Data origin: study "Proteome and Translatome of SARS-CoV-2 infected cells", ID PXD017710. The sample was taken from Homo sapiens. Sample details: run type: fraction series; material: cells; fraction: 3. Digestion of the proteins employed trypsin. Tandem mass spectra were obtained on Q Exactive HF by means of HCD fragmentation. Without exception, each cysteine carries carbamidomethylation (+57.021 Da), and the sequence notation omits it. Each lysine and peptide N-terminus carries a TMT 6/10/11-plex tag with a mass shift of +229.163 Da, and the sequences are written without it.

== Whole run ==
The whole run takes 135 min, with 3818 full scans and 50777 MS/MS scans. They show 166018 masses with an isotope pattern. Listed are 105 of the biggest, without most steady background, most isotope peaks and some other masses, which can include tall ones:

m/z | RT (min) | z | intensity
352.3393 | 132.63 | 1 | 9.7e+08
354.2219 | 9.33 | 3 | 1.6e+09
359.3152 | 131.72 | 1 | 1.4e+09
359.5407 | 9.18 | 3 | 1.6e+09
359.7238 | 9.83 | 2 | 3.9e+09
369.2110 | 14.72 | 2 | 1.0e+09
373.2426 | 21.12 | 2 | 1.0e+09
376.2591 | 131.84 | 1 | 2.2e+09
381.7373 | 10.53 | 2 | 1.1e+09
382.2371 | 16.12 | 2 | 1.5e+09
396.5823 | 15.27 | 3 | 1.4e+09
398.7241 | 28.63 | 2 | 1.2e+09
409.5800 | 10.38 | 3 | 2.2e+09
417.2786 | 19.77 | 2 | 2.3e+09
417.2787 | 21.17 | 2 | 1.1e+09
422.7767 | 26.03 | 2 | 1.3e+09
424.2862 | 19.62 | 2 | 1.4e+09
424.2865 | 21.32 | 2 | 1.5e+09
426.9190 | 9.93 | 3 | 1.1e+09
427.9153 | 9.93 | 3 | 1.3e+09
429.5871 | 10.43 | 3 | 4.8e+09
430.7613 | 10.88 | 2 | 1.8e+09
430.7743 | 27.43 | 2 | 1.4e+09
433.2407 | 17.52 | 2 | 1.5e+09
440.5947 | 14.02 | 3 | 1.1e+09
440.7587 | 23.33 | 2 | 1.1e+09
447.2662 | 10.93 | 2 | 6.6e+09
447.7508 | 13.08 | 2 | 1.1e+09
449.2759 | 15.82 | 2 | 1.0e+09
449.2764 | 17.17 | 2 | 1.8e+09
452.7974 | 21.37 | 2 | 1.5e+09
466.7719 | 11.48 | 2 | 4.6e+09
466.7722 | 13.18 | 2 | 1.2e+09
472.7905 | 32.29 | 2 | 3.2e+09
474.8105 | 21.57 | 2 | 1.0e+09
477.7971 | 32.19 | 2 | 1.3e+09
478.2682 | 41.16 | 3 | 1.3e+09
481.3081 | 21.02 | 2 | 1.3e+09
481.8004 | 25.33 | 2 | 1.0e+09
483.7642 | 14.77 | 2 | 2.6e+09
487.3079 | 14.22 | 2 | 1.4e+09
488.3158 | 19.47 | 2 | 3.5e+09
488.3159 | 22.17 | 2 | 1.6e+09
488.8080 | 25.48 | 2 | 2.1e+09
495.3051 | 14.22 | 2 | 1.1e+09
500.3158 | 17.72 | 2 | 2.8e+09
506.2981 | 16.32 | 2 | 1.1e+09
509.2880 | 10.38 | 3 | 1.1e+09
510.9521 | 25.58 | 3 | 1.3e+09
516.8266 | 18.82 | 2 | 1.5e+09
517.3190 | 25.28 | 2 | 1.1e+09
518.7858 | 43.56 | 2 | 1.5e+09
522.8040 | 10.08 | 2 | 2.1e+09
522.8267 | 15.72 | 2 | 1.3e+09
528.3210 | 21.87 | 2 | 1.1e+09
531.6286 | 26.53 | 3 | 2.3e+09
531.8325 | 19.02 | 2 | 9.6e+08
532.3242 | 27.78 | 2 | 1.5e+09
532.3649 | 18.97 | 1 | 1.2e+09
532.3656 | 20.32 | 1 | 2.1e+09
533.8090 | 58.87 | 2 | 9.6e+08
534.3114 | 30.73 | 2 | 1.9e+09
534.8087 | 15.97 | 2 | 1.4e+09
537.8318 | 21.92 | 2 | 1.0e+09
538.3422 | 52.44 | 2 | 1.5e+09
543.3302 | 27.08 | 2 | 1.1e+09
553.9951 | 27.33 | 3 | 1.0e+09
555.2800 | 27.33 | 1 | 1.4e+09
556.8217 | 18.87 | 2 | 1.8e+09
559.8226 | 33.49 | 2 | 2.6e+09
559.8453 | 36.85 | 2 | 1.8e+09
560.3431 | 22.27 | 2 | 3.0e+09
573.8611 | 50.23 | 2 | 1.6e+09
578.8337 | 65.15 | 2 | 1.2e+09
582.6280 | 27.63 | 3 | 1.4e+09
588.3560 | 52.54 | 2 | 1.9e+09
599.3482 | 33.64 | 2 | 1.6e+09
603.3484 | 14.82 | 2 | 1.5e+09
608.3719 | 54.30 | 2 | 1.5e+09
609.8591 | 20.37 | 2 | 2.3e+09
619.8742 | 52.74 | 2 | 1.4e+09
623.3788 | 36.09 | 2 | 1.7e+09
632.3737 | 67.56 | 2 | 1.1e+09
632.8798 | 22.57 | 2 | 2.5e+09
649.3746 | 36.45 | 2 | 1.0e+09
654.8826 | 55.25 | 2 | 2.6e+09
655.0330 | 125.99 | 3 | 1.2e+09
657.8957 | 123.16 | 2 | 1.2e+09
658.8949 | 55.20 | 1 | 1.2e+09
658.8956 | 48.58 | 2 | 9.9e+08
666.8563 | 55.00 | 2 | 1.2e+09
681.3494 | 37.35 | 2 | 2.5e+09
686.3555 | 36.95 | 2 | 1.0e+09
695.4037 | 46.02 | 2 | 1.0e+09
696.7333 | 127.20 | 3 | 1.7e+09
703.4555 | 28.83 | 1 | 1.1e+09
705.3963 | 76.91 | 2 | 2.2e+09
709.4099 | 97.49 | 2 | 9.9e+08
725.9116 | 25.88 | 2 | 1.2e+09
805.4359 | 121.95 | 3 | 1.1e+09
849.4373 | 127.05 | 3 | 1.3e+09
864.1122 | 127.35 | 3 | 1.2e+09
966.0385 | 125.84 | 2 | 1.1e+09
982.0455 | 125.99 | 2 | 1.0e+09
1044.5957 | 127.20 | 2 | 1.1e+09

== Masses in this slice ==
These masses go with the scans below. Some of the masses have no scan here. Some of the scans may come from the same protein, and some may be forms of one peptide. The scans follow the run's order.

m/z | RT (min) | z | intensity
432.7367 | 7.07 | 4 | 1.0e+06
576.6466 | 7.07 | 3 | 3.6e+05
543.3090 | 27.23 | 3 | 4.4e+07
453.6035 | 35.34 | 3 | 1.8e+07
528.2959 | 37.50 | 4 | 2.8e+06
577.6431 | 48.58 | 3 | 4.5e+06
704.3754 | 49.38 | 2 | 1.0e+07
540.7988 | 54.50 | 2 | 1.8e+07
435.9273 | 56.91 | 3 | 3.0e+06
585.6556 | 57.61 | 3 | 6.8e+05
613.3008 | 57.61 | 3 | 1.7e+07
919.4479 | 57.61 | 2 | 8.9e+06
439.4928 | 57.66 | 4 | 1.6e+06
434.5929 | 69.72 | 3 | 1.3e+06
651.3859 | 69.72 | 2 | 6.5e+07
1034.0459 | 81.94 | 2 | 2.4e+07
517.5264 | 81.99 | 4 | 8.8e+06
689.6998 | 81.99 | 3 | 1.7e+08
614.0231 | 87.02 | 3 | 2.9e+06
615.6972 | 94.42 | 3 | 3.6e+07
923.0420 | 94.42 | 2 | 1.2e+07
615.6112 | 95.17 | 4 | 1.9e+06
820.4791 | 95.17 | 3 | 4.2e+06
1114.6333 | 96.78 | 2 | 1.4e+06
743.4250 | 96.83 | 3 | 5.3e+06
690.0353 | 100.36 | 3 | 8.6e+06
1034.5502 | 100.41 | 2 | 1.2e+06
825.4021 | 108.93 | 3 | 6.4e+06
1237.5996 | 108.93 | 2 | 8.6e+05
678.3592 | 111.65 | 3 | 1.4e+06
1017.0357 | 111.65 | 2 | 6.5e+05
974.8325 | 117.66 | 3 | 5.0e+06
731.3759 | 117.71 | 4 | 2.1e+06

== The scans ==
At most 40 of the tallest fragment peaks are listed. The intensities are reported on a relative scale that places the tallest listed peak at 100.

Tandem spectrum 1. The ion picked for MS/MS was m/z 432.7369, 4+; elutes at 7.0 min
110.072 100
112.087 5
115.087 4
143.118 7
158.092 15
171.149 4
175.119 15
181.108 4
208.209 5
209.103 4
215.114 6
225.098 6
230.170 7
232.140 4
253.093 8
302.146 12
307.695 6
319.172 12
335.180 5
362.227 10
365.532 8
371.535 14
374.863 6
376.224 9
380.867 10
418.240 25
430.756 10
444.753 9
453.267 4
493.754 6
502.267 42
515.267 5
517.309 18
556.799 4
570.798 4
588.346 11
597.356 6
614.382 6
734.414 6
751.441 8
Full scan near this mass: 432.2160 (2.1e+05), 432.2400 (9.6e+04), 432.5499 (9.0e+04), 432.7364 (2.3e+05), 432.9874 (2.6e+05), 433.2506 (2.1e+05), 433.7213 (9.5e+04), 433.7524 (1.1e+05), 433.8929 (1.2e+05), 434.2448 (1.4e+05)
ID: RVEHHDHAVVSGR
Est. probability: 0.99
From: Apoptosis-inducing factor 1, mitochondrial (AIFM1, O95831)
Peaks accounted for: y1 = 175.119, y2 = 232.140, y3 = 319.172, y4 = 418.240, y5 = 517.309, y6 = 588.346, b3 = 614.382, b3++ = 307.695, b4 = 751.441, b4++ = 376.224, b5++ = 444.753, b6++ = 502.267, b6+++ = 335.180, b7++ = 570.798, b7+++ = 380.867, y1-NH3 = 158.092, y2-NH3 = 215.114, y3-NH3 = 302.146, b3-NH3 = 597.356, b4-NH3 = 734.414, b6-NH3++ = 493.754, internal-HA-CO = 181.108, internal-HA = 209.103, internal-HD-CO = 225.098, internal-HD = 253.093, H immonium = 110.072, R-NH3 immonium = 112.087, tag ion = 230.170

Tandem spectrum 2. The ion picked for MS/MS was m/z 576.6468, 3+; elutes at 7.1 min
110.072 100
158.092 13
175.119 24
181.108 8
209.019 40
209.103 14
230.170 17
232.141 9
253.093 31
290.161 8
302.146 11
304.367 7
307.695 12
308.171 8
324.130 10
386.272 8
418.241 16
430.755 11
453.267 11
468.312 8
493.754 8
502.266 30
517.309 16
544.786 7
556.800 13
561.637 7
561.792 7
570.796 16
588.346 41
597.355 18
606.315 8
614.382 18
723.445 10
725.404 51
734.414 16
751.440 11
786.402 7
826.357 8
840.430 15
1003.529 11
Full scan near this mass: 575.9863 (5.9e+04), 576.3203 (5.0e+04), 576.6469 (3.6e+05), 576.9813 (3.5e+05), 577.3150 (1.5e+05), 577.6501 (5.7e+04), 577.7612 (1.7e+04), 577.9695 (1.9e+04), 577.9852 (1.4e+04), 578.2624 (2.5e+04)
Same neutral mass as scan 1, at another charge and at about the same time. Recurring here: that scan's b4, b6++, b7++, y1, y2, y4, y5 and y6.
ID: RVEHHDHAVVSGR
Est. probability: 0.99
From: Apoptosis-inducing factor 1, mitochondrial (AIFM1, O95831)
Peaks accounted for: y1 = 175.119, y2 = 232.141, y4 = 418.241, y5 = 517.309, y6 = 588.346, y7 = 725.404, y8 = 840.430, b1 = 386.272, b3 = 614.382, b3++ = 307.695, b4 = 751.440, b6 = 1003.529, b6++ = 502.266, b7++ = 570.796, b8++ = 606.315, y1-NH3 = 158.092, y3-NH3 = 302.146, b2-NH3 = 468.312, b3-NH3 = 597.355, b4-NH3 = 734.414, b6-NH3++ = 493.754, b7-H2O++ = 561.792, a4 = 723.445, internal-HA-CO = 181.108, internal-HA = 209.103, internal-HD = 253.093, internal-HAV = 308.171, internal-DHA = 324.130, H immonium = 110.072, tag ion = 230.170

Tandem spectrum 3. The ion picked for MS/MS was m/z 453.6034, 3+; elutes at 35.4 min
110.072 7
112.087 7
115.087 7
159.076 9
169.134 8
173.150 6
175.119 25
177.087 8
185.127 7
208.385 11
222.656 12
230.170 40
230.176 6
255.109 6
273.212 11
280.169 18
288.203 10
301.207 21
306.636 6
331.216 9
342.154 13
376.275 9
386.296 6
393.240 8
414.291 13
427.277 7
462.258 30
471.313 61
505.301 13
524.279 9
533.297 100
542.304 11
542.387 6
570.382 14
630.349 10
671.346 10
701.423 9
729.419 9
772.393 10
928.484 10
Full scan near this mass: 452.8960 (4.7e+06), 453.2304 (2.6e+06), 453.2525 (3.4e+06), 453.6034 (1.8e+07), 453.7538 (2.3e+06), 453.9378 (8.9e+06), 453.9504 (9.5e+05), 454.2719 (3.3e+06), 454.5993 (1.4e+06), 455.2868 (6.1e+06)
ID: ALGVTEDRLR
Est. probability: 0.99
From: Mitochondrial proton/calcium exchanger protein (LETM1, O95202)
Peaks accounted for: y1 = 175.119, y2 = 288.203, y3++ = 222.656, y4++ = 280.169, b1 = 301.207, b2 = 414.291, b3 = 471.313, b4 = 570.382, y3-NH3 = 427.277, y4-NH3 = 542.304, y5-NH3 = 671.346, y6-NH3 = 772.393, y8-NH3 = 928.484, a1 = 273.212, a2 = 386.296, a4 = 542.387, R-NH3 immonium = 112.087, tag ion = 230.170

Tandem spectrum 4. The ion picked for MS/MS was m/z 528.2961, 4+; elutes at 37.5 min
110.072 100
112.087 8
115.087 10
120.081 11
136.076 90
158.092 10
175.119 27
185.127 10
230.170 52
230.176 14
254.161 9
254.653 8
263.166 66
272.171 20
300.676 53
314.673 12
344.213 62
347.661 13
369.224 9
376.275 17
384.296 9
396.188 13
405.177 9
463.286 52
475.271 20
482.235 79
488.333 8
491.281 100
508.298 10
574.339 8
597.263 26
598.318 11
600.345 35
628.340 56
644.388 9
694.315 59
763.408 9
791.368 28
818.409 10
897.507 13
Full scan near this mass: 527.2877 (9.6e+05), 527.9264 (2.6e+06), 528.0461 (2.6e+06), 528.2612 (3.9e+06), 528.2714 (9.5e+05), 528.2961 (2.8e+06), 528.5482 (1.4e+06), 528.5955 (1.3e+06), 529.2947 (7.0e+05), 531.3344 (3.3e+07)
ID: ASSVEDTARPLVEPRPR picked at isotope +1
Est. probability: 0.90
From: Uncharacterized protein KIAA1671 (KIAA1671, Q9BY89)
Peaks accounted for: y1 = 175.119, y2 = 272.171, y4++ = 263.166, b3 = 475.271, b4 = 574.339, b6 = 818.409, y1-NH3 = 158.092, y2-H2O = 254.161, y4-NH3 = 508.298, y4-NH3++ = 254.653, R-NH3 immonium = 112.087, tag ion = 230.170

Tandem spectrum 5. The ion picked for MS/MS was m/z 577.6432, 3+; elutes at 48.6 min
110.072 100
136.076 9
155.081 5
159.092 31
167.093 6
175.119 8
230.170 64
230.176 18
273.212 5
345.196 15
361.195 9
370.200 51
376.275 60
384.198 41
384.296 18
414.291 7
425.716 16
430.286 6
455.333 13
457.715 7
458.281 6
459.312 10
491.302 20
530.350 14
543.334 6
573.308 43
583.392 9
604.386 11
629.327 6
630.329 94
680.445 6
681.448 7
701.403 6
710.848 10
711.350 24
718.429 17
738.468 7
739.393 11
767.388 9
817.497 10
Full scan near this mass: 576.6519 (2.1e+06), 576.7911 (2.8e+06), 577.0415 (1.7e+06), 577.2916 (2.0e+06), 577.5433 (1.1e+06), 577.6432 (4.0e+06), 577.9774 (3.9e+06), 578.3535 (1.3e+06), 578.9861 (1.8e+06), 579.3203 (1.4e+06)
ID: DIDGHM[Oxidation]VNLDK
Est. probability: 0.99
From: Phospholipid hydroperoxide glutathione peroxidase GPX4 (GPX4, P36969)
Peaks accounted for: y1 = 376.275, y2 = 491.302, y3 = 604.386, y4 = 718.429, y5 = 817.497, b1 = 345.196, b2 = 458.281, b3 = 573.308, b4 = 630.329, b5 = 767.388, b5++ = 384.198, b6++ = 457.715, y4-NH3 = 701.403, a2 = 430.286, a5 = 739.393, H immonium = 110.072, tag ion = 230.170

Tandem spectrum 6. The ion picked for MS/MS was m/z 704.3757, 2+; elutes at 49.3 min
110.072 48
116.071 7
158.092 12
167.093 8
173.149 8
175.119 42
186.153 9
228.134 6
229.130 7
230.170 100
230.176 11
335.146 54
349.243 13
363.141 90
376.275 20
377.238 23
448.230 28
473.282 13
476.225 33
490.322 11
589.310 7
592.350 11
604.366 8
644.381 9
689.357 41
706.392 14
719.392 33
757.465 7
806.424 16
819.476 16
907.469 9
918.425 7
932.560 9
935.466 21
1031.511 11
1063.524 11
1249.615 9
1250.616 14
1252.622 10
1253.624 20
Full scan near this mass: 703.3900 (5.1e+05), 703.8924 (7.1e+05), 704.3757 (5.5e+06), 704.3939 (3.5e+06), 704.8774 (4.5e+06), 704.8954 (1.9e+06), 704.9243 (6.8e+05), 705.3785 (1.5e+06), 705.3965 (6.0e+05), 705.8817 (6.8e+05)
ID: FLNDSEQVAR
Est. probability: 0.99
From: Transmembrane and ubiquitin-like domain-containing protein 1 (TMUB1, Q9BVT8)
Peaks accounted for: y1 = 175.119, y4 = 473.282, y6 = 689.357, y8 = 918.425, y9 = 1031.511, b1 = 377.238, b2 = 490.322, b3 = 604.366, b4 = 719.392, b5 = 806.424, b6 = 935.466, b7 = 1063.524, y1-NH3 = 158.092, y2-NH3 = 229.130, a1 = 349.243, a6 = 907.469, tag ion = 230.170

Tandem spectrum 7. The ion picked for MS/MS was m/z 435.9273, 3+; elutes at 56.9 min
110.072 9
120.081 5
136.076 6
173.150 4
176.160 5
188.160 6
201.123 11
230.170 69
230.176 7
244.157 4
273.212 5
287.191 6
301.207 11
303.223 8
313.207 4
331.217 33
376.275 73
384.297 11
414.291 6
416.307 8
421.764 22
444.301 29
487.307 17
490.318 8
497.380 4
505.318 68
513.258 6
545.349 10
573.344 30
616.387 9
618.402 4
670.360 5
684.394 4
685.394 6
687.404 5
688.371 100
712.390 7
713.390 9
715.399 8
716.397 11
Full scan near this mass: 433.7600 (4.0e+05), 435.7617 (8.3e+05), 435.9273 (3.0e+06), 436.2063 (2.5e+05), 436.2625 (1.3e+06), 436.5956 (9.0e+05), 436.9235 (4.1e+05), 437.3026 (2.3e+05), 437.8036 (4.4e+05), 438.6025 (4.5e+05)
ID: TLEDLEK
Est. probability: 0.65
Lower-ranked matches: TLEDIEK - 0.35
The sequence fits with Ile and with Leu.
From: Regulator of nonsense transcripts 1 (UPF1, Q92900) (or a close relative)
Peaks accounted for under the best match: y1 = 376.275, y2 = 505.318, y3 = 618.402, b1 = 331.217, b2 = 444.301, b3 = 573.344, b4 = 688.371, y2-H2O = 487.307, y2-H2O++ = 244.157, y4-NH3 = 716.397, b4-H2O = 670.360, a1 = 303.223, a2 = 416.307, a3 = 545.349, tag ion = 230.170

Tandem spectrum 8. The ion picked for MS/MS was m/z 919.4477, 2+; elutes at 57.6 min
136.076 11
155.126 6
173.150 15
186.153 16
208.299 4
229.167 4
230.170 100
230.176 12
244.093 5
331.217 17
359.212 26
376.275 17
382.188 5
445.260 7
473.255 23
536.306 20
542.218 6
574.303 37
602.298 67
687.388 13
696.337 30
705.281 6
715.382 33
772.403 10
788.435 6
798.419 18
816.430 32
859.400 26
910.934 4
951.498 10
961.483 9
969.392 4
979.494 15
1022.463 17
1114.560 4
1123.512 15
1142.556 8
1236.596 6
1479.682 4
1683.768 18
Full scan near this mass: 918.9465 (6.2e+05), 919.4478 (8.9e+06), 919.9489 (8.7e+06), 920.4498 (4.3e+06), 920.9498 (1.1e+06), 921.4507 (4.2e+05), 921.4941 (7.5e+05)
ID: ENELTYYCCK
Est. probability: 0.99
From: CD59 glycoprotein (CD59, P13987)
Peaks accounted for: y1 = 376.275, y2 = 536.306, y3 = 696.337, y4 = 859.400, y5 = 1022.463, y6 = 1123.512, y7 = 1236.596, y9 = 1479.682, b1 = 359.212, b2 = 473.255, b3 = 602.298, b4 = 715.382, b5 = 816.430, b6 = 979.494, b7 = 1142.556, b5-H2O = 798.419, b6-H2O = 961.483, a1 = 331.217, a2 = 445.260, a3 = 574.303, a4 = 687.388, a5 = 788.435, a6 = 951.498, a7 = 1114.560, prec-NH3++ = 910.934, internal-NE = 244.093, Y immonium = 136.076, tag ion = 230.170

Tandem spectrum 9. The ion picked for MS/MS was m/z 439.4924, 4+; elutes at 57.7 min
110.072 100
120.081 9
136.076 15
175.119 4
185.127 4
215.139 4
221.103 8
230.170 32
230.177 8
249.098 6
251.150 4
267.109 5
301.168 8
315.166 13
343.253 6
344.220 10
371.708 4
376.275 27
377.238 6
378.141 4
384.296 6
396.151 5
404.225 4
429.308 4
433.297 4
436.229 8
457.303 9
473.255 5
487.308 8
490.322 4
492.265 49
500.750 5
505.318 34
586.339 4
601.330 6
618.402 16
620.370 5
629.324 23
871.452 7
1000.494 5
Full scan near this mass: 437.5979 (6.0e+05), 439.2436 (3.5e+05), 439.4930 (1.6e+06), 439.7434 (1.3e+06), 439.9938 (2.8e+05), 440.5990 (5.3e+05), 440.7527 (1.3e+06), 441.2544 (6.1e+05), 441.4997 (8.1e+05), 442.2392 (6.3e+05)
ID: FDHLEEHLEK
Est. probability: 0.99
From: Mediator of RNA polymerase II transcription subunit 10 (MED10, Q9BTT4)
Peaks accounted for: y1 = 376.275, y2 = 505.318, y3 = 618.402, b1 = 377.238, b2 = 492.265, b3 = 629.324, b3++ = 315.166, b4++ = 371.708, b5 = 871.452, b5++ = 436.229, b6 = 1000.494, b6++ = 500.750, y2-H2O = 487.308, a3 = 601.330, internal-EH-H2O = 249.098, internal-HL = 251.150, internal-EH = 267.109, internal-EEH-H2O = 378.141, internal-EEH = 396.151, H immonium = 110.072, F immonium = 120.081, tag ion = 230.170

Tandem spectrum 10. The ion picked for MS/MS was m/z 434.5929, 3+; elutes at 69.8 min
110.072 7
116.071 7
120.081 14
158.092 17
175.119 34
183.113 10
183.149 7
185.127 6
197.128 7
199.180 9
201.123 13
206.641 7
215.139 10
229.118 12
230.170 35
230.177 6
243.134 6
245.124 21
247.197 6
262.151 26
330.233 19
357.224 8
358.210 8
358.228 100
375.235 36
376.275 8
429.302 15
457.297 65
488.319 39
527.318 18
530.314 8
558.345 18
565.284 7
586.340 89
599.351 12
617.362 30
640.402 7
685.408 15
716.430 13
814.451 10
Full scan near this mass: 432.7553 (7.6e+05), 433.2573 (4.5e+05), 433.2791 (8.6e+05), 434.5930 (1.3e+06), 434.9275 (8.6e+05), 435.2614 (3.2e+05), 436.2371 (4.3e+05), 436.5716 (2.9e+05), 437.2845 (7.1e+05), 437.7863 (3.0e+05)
ID: QVEVELLSR
Est. probability: 0.99
From: Ceramide synthase 2 (CERS2, Q96G23)
Peaks accounted for: y1 = 175.119, y2 = 262.151, y3 = 375.235, y4 = 488.319, y5 = 617.362, y6 = 716.430, b1 = 358.228, b2 = 457.297, b3 = 586.340, b4 = 685.408, b5 = 814.451, y1-NH3 = 158.092, y2-NH3 = 245.124, y3-H2O = 357.224, y3-NH3 = 358.210, y5-H2O = 599.351, a1 = 330.233, a2 = 429.302, a3 = 558.345, internal-LS-H2O = 183.113, internal-LS = 201.123, internal-EL-CO = 215.139, internal-VE = 229.118, internal-EL = 243.134, tag ion = 230.170

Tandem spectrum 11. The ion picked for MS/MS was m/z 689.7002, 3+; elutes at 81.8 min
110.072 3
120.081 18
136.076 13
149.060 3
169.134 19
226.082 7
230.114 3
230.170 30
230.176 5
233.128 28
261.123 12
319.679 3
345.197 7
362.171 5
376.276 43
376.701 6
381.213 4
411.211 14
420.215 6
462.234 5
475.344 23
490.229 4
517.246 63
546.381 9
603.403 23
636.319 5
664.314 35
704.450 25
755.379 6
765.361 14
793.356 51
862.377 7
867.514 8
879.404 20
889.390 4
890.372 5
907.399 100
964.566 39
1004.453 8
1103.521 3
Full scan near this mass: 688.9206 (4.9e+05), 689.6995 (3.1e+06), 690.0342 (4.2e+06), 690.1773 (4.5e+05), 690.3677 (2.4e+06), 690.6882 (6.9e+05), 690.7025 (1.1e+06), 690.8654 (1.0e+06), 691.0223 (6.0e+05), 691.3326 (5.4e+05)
ID: DGDFENPVPYTGAVK
Est. probability: 0.99
From: Endoplasmic reticulum resident protein 29 (ERP29, P30040)
Peaks accounted for: y1 = 376.276, y2 = 475.344, y3 = 546.381, y4 = 603.403, y5 = 704.450, y6 = 867.514, y7 = 964.566, b1 = 345.197, b3 = 517.246, b4 = 664.314, b5 = 793.356, b6 = 907.399, b7 = 1004.453, b8 = 1103.521, b6-H2O = 889.390, b6-NH3 = 890.372, a4 = 636.319, a5 = 765.361, a6 = 879.404, internal-TGA = 230.114, internal-PY-CO = 233.128, internal-PY = 261.123, internal-PYT = 362.171, internal-PYTGA = 490.229, F immonium = 120.081, Y immonium = 136.076, tag ion = 230.170

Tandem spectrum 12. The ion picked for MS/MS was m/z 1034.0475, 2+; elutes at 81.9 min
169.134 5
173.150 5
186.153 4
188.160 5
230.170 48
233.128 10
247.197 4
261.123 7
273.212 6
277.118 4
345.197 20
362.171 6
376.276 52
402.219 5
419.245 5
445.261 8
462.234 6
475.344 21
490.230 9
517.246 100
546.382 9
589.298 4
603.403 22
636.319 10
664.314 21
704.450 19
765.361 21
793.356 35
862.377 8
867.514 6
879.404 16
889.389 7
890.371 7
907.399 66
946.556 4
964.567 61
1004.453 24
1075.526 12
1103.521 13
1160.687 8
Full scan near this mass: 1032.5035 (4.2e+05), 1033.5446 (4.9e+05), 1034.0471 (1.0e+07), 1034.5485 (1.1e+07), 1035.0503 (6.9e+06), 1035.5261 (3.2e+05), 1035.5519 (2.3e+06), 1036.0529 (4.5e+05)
The same neutral mass as scan 11, at another charge and at about the same time. The peaks in common include that scan's b8, y1, y2, y3, y4, y5, y6 and y7.
ID: DGDFENPVPYTGAVK
Est. probability: 0.99
From: Endoplasmic reticulum resident protein 29 (ERP29, P30040)
Peaks accounted for: y1 = 376.276, y2 = 475.344, y3 = 546.382, y4 = 603.403, y5 = 704.450, y6 = 867.514, y7 = 964.567, y9 = 1160.687, b1 = 345.197, b2 = 402.219, b3 = 517.246, b4 = 664.314, b5 = 793.356, b6 = 907.399, b7 = 1004.453, b8 = 1103.521, y7-H2O = 946.556, b6-H2O = 889.389, b6-NH3 = 890.371, a4 = 636.319, a5 = 765.361, a6 = 879.404, a8 = 1075.526, internal-PY-CO = 233.128, internal-PY = 261.123, internal-FE = 277.118, internal-PYT = 362.171, internal-PYTGA = 490.230, internal-PYTGAV = 589.298, tag ion = 230.170

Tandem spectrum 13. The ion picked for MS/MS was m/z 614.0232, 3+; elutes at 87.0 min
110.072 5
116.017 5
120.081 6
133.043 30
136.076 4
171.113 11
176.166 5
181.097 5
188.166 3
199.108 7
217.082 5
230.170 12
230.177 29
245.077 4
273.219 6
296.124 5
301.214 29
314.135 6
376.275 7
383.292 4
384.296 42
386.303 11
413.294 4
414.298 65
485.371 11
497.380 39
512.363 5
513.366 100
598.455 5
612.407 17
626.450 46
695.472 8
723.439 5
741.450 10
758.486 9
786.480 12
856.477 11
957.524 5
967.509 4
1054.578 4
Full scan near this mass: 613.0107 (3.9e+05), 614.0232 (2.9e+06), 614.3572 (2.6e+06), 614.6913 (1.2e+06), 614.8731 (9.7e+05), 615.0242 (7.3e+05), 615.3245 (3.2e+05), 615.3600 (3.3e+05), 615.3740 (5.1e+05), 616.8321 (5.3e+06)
ID: no peptide assigned

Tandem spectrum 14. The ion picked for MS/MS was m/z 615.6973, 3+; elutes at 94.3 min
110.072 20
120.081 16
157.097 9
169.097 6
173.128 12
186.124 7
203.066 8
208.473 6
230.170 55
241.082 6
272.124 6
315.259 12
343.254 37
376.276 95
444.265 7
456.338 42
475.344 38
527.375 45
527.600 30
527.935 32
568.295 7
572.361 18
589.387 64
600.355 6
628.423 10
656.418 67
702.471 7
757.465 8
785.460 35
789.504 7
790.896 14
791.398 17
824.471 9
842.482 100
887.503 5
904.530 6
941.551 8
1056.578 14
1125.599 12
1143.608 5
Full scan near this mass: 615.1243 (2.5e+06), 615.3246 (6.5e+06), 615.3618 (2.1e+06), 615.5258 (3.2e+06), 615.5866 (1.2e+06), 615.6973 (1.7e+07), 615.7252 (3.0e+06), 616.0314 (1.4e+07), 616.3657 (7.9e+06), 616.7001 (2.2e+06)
ID: LIAEEGVDSLNVK
Est. probability: 0.99
From: Mitochondrial proton/calcium exchanger protein (LETM1, O95202)
Peaks accounted for: y1 = 376.276, y2 = 475.344, y3 = 589.387, y4 = 702.471, y5 = 789.504, y6 = 904.530, b1 = 343.254, b2 = 456.338, b3 = 527.375, b4 = 656.418, b5 = 785.460, b6 = 842.482, b7 = 941.551, b8 = 1056.578, b9 = 1143.608, y3-NH3 = 572.361, y6-NH3 = 887.503, b6-H2O = 824.471, b9-H2O = 1125.599, a1 = 315.259, a4 = 628.423, a5 = 757.465, internal-GV = 157.097, internal-DS = 203.066, internal-GVD = 272.124, tag ion = 230.170

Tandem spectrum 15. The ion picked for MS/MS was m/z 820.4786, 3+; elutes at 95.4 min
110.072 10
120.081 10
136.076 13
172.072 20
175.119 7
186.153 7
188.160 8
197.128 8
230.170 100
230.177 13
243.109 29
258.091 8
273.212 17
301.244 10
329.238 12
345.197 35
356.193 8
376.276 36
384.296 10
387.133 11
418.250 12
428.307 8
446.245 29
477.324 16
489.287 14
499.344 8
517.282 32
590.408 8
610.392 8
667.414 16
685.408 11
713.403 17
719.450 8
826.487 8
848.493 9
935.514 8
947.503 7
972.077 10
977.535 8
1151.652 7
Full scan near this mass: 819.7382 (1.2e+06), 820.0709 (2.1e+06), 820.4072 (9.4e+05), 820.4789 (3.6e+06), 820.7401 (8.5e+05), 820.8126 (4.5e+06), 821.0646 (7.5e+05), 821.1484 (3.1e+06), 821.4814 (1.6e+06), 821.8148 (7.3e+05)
ID: DTAPVLEGLKEEEITK
Est. probability: 0.99
From: Mitochondrial proton/calcium exchanger protein (LETM1, O95202)
Peaks accounted for: y1 = 376.276, y2 = 477.324, y3 = 590.408, y4 = 719.450, y5 = 848.493, y6 = 977.535, y13++ = 972.077, b1 = 345.197, b2 = 446.245, b3 = 517.282, b5 = 713.403, b6 = 826.487, b13++ = 935.514, a2 = 418.250, a3 = 489.287, a5 = 685.408, internal-PV = 197.128, tag ion = 230.170

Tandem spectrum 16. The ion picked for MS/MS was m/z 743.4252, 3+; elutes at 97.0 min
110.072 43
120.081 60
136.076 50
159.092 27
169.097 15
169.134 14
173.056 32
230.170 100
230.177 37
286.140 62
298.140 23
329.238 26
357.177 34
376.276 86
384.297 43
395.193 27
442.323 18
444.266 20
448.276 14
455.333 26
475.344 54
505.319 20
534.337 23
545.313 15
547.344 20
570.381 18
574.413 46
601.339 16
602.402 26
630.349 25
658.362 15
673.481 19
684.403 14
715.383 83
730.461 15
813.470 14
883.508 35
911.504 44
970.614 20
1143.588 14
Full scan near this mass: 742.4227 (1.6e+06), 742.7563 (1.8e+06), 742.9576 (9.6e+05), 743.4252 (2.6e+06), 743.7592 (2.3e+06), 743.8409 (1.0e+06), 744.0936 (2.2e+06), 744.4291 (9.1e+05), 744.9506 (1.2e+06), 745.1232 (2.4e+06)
ID: LEEGGPVYSPPAEVVVK
Est. probability: 0.99
From: Mitochondrial proton/calcium exchanger protein (LETM1, O95202)
Peaks accounted for: y1 = 376.276, y2 = 475.344, y3 = 574.413, y4 = 673.481, y7 = 970.614, y8++ = 534.337, b3 = 601.339, b4 = 658.362, b5 = 715.383, b7 = 911.504, b9-H2O = 1143.588, a7 = 883.508, internal-PAE = 298.140, internal-PPAE = 395.193, Y immonium = 136.076, tag ion = 230.170

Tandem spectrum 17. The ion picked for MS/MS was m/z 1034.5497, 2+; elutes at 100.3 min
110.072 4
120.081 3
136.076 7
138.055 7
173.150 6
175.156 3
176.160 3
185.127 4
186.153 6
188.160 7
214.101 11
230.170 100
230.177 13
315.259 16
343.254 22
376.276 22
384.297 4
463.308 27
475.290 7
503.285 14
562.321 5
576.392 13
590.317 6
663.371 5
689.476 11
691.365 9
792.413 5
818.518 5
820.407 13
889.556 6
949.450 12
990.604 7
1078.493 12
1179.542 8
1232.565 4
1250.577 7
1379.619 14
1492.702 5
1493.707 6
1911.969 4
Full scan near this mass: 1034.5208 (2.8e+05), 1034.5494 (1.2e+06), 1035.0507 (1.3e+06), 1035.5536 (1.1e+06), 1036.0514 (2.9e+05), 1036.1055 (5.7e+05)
ID: LCSTEEETAELLSK
Est. probability: 0.99
From: Inositol polyphosphate 1-phosphatase (INPP1, P49441)
Peaks accounted for: y1 = 376.276, y2 = 463.308, y3 = 576.392, y4 = 689.476, y5 = 818.518, y6 = 889.556, y7 = 990.604, b1 = 343.254, b2 = 503.285, b3 = 590.317, b4 = 691.365, b5 = 820.407, b6 = 949.450, b7 = 1078.493, b8 = 1179.542, b9 = 1250.577, b10 = 1379.619, b11 = 1492.702, b9-H2O = 1232.565, a1 = 315.259, a2 = 475.290, a3 = 562.321, a4 = 663.371, a5 = 792.413, tag ion = 230.170, b11 M+1 = 1493.707

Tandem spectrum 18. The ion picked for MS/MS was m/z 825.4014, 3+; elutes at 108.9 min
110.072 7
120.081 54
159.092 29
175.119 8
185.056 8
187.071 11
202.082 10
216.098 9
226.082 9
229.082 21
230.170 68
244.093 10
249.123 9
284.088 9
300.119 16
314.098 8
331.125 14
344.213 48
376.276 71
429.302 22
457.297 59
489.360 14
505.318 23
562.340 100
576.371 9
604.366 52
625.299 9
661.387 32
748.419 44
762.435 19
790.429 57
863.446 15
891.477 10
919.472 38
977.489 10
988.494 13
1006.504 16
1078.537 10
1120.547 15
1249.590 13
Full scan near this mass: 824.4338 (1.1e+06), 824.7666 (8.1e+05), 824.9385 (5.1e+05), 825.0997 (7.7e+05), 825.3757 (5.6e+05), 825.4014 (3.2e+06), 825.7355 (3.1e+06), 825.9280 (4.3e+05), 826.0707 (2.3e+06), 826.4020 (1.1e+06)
ID: NIFGEESNEFTNDWGEK
Est. probability: 0.99
From: Inositol polyphosphate 1-phosphatase (INPP1, P49441)
Peaks accounted for: y1 = 376.276, y2 = 505.318, y3 = 562.340, y4 = 748.419, y5 = 863.446, y6 = 977.489, y7 = 1078.537, b1 = 344.213, b2 = 457.297, b3 = 604.366, b4 = 661.387, b5 = 790.429, b6 = 919.472, b7 = 1006.504, b8 = 1120.547, b9 = 1249.590, b7-H2O = 988.494, a2 = 429.302, a3 = 576.371, a5 = 762.435, a6 = 891.477, internal-GE = 187.071, internal-SN = 202.082, internal-TN = 216.098, internal-NE-H2O = 226.082, internal-NE = 244.093, internal-FT = 249.123, internal-ESN = 331.125, F immonium = 120.081, W immonium = 159.092, tag ion = 230.170

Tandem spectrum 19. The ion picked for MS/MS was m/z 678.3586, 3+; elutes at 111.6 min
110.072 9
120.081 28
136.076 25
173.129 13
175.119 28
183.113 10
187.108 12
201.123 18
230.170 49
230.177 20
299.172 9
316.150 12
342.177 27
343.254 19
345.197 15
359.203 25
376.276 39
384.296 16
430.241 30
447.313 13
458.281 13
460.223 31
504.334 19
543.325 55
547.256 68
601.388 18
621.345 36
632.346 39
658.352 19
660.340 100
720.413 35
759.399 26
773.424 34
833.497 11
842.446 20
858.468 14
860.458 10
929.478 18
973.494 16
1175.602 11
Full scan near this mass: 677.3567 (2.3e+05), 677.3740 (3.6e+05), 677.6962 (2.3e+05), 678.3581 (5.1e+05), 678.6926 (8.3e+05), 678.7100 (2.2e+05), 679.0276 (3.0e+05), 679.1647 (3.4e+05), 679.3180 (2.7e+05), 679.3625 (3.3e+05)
ID: DDSIISSLDVTDIAPSR
Est. probability: 0.99
From: DNA repair protein XRCC4 (XRCC4, Q13426)
Peaks accounted for: y1 = 175.119, y3 = 359.203, y4 = 430.241, y5 = 543.325, y6 = 658.352, y7 = 759.399, y8 = 858.468, y9 = 973.494, b1 = 345.197, b2 = 460.223, b3 = 547.256, b4 = 660.340, b5 = 773.424, b6 = 860.458, b9 = 1175.602, y3-NH3 = 342.177, b6-H2O = 842.446, b7-H2O = 929.478, a4 = 632.346, internal-SI-CO = 173.129, internal-SI-H2O = 183.113, internal-SI = 201.123, internal-DSI = 316.150, tag ion = 230.170

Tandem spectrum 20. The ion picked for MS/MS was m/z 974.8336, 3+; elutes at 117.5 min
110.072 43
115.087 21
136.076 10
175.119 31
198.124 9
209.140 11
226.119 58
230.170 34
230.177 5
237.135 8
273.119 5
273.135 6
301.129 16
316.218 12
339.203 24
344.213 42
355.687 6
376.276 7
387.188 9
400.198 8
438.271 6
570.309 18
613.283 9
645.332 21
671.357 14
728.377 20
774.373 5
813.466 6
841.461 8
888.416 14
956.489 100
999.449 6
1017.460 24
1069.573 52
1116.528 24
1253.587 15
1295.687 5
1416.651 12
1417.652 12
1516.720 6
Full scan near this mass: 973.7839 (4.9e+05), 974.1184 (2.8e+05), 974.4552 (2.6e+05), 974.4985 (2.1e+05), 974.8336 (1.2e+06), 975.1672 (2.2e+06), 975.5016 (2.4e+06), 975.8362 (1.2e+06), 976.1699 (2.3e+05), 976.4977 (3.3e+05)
ID: NPETGLDLPQLVYHVENEGAAGVDR
Est. probability: 0.99
From: Inositol polyphosphate 1-phosphatase (INPP1, P49441)
Peaks accounted for: y1 = 175.119, y7 = 645.332, y8 = 774.373, y9 = 888.416, y10 = 1017.460, y11 = 1116.528, y12 = 1253.587, y13 = 1416.651, b1 = 344.213, b3 = 570.309, b4 = 671.357, b5 = 728.377, b6 = 841.461, b7 = 956.489, b8 = 1069.573, y2-NH3 = 273.119, y10-H2O = 999.449, a1 = 316.218, a6 = 813.466, internal-PQ-CO = 198.124, internal-HV-CO = 209.140, internal-PQ = 226.119, internal-HV = 237.135, internal-YH-CO = 273.135, internal-YH = 301.129, internal-LPQ = 339.203, internal-TGLD = 387.188, internal-VYH = 400.198, internal-PQLV = 438.271, internal-PETGLD = 613.283, H immonium = 110.072, Y immonium = 136.076, tag ion = 230.170, y13 M+1 = 1417.652

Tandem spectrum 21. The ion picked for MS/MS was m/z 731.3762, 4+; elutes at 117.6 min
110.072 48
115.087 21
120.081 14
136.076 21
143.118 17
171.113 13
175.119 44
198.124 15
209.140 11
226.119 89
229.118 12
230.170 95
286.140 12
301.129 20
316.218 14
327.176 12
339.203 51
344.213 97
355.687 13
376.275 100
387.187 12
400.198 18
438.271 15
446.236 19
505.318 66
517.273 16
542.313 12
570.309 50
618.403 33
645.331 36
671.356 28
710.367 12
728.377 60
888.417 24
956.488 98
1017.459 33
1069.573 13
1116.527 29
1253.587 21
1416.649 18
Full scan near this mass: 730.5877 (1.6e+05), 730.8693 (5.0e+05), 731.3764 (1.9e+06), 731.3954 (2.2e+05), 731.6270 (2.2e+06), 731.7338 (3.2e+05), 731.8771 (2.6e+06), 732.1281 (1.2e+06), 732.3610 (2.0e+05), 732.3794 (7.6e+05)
Same neutral mass as scan 20, in a different charge state and at about the same time. The peaks in common include scan 20's b8, y1, y7, y9, y10, y11, y12 and y13.
ID: NPETGLDLPQLVYHVENEGAAGVDR
Est. probability: 0.99
From: Inositol polyphosphate 1-phosphatase (INPP1, P49441)
Peaks accounted for: y1 = 175.119, y4 = 446.236, y5 = 517.273, y7 = 645.331, y9 = 888.417, y10 = 1017.459, y11 = 1116.527, y12 = 1253.587, y13 = 1416.649, b1 = 344.213, b3 = 570.309, b4 = 671.356, b5 = 728.377, b7 = 956.488, b8 = 1069.573, b5-H2O = 710.367, a1 = 316.218, a3 = 542.313, internal-GL-CO = 143.118, internal-GL = 171.113, internal-PQ-CO = 198.124, internal-PQ = 226.119, internal-LD = 229.118, internal-GLD = 286.140, internal-YH = 301.129, internal-LPQ = 339.203, internal-TGLD = 387.187, internal-VYH = 400.198, internal-PQLV = 438.271, H immonium = 110.072, Y immonium = 136.076, tag ion = 230.170

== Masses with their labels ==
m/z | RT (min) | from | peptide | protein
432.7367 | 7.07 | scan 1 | RVEHHDHAVVSGR | AIFM1
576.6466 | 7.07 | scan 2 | RVEHHDHAVVSGR | AIFM1
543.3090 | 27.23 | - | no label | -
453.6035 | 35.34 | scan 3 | ALGVTEDRLR | LETM1
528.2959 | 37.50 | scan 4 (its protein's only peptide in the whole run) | ASSVEDTARPLVEPRPR picked at isotope +1 | KIAA1671 (rests on one peptide)
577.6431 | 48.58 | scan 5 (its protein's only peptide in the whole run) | DIDGHM[Oxidation]VNLDK | GPX4 (rests on one peptide)
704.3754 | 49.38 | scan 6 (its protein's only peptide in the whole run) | FLNDSEQVAR | TMUB1 (rests on one peptide)
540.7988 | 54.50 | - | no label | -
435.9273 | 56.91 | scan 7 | TLEDLEK (I or L uncertain) | UPF1 (or a close relative)
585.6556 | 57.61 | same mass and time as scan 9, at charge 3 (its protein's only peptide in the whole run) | FDHLEEHLEK | MED10 (rests on one peptide)
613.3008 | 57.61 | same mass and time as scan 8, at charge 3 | ENELTYYCCK | CD59
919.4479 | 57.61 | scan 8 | ENELTYYCCK | CD59
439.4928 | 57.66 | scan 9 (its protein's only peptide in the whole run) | FDHLEEHLEK | MED10 (rests on one peptide)
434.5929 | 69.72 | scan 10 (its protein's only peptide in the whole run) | QVEVELLSR | CERS2 (rests on one peptide)
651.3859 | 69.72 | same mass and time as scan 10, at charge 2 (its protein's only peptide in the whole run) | QVEVELLSR | CERS2 (rests on one peptide)
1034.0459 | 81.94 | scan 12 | DGDFENPVPYTGAVK | ERP29
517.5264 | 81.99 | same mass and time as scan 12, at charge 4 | DGDFENPVPYTGAVK | ERP29
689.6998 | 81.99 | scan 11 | DGDFENPVPYTGAVK | ERP29
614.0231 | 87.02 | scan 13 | no label | -
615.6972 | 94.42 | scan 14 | LIAEEGVDSLNVK | LETM1
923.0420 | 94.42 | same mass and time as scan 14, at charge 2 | LIAEEGVDSLNVK | LETM1
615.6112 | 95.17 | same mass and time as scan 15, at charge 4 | DTAPVLEGLKEEEITK | LETM1
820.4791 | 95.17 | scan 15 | DTAPVLEGLKEEEITK | LETM1
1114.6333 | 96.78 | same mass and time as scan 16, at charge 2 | LEEGGPVYSPPAEVVVK | LETM1
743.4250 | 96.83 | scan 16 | LEEGGPVYSPPAEVVVK | LETM1
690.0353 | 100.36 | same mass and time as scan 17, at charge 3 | LCSTEEETAELLSK | INPP1
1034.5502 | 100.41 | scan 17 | LCSTEEETAELLSK | INPP1
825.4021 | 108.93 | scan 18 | NIFGEESNEFTNDWGEK | INPP1
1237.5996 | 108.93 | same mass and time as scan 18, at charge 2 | NIFGEESNEFTNDWGEK | INPP1
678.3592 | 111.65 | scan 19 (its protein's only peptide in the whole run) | DDSIISSLDVTDIAPSR | XRCC4 (rests on one peptide)
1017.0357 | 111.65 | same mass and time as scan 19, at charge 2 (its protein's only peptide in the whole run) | DDSIISSLDVTDIAPSR | XRCC4 (rests on one peptide)
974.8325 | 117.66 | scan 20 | NPETGLDLPQLVYHVENEGAAGVDR | INPP1
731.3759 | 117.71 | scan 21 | NPETGLDLPQLVYHVENEGAAGVDR | INPP1

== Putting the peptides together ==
- Scans 3, 14, 15 and 16: 4 peptides of Mitochondrial proton/calcium exchanger protein (LETM1, O95202). These scans cover residues 134-150, 361-373, 386-395 and 527-542 of its 739 residues.
- Scans 17, 18, 20 and 21: 3 peptides of Inositol polyphosphate 1-phosphatase (INPP1, P49441). These scans cover residues 75-91, 96-109 and 341-365 of its 399 residues.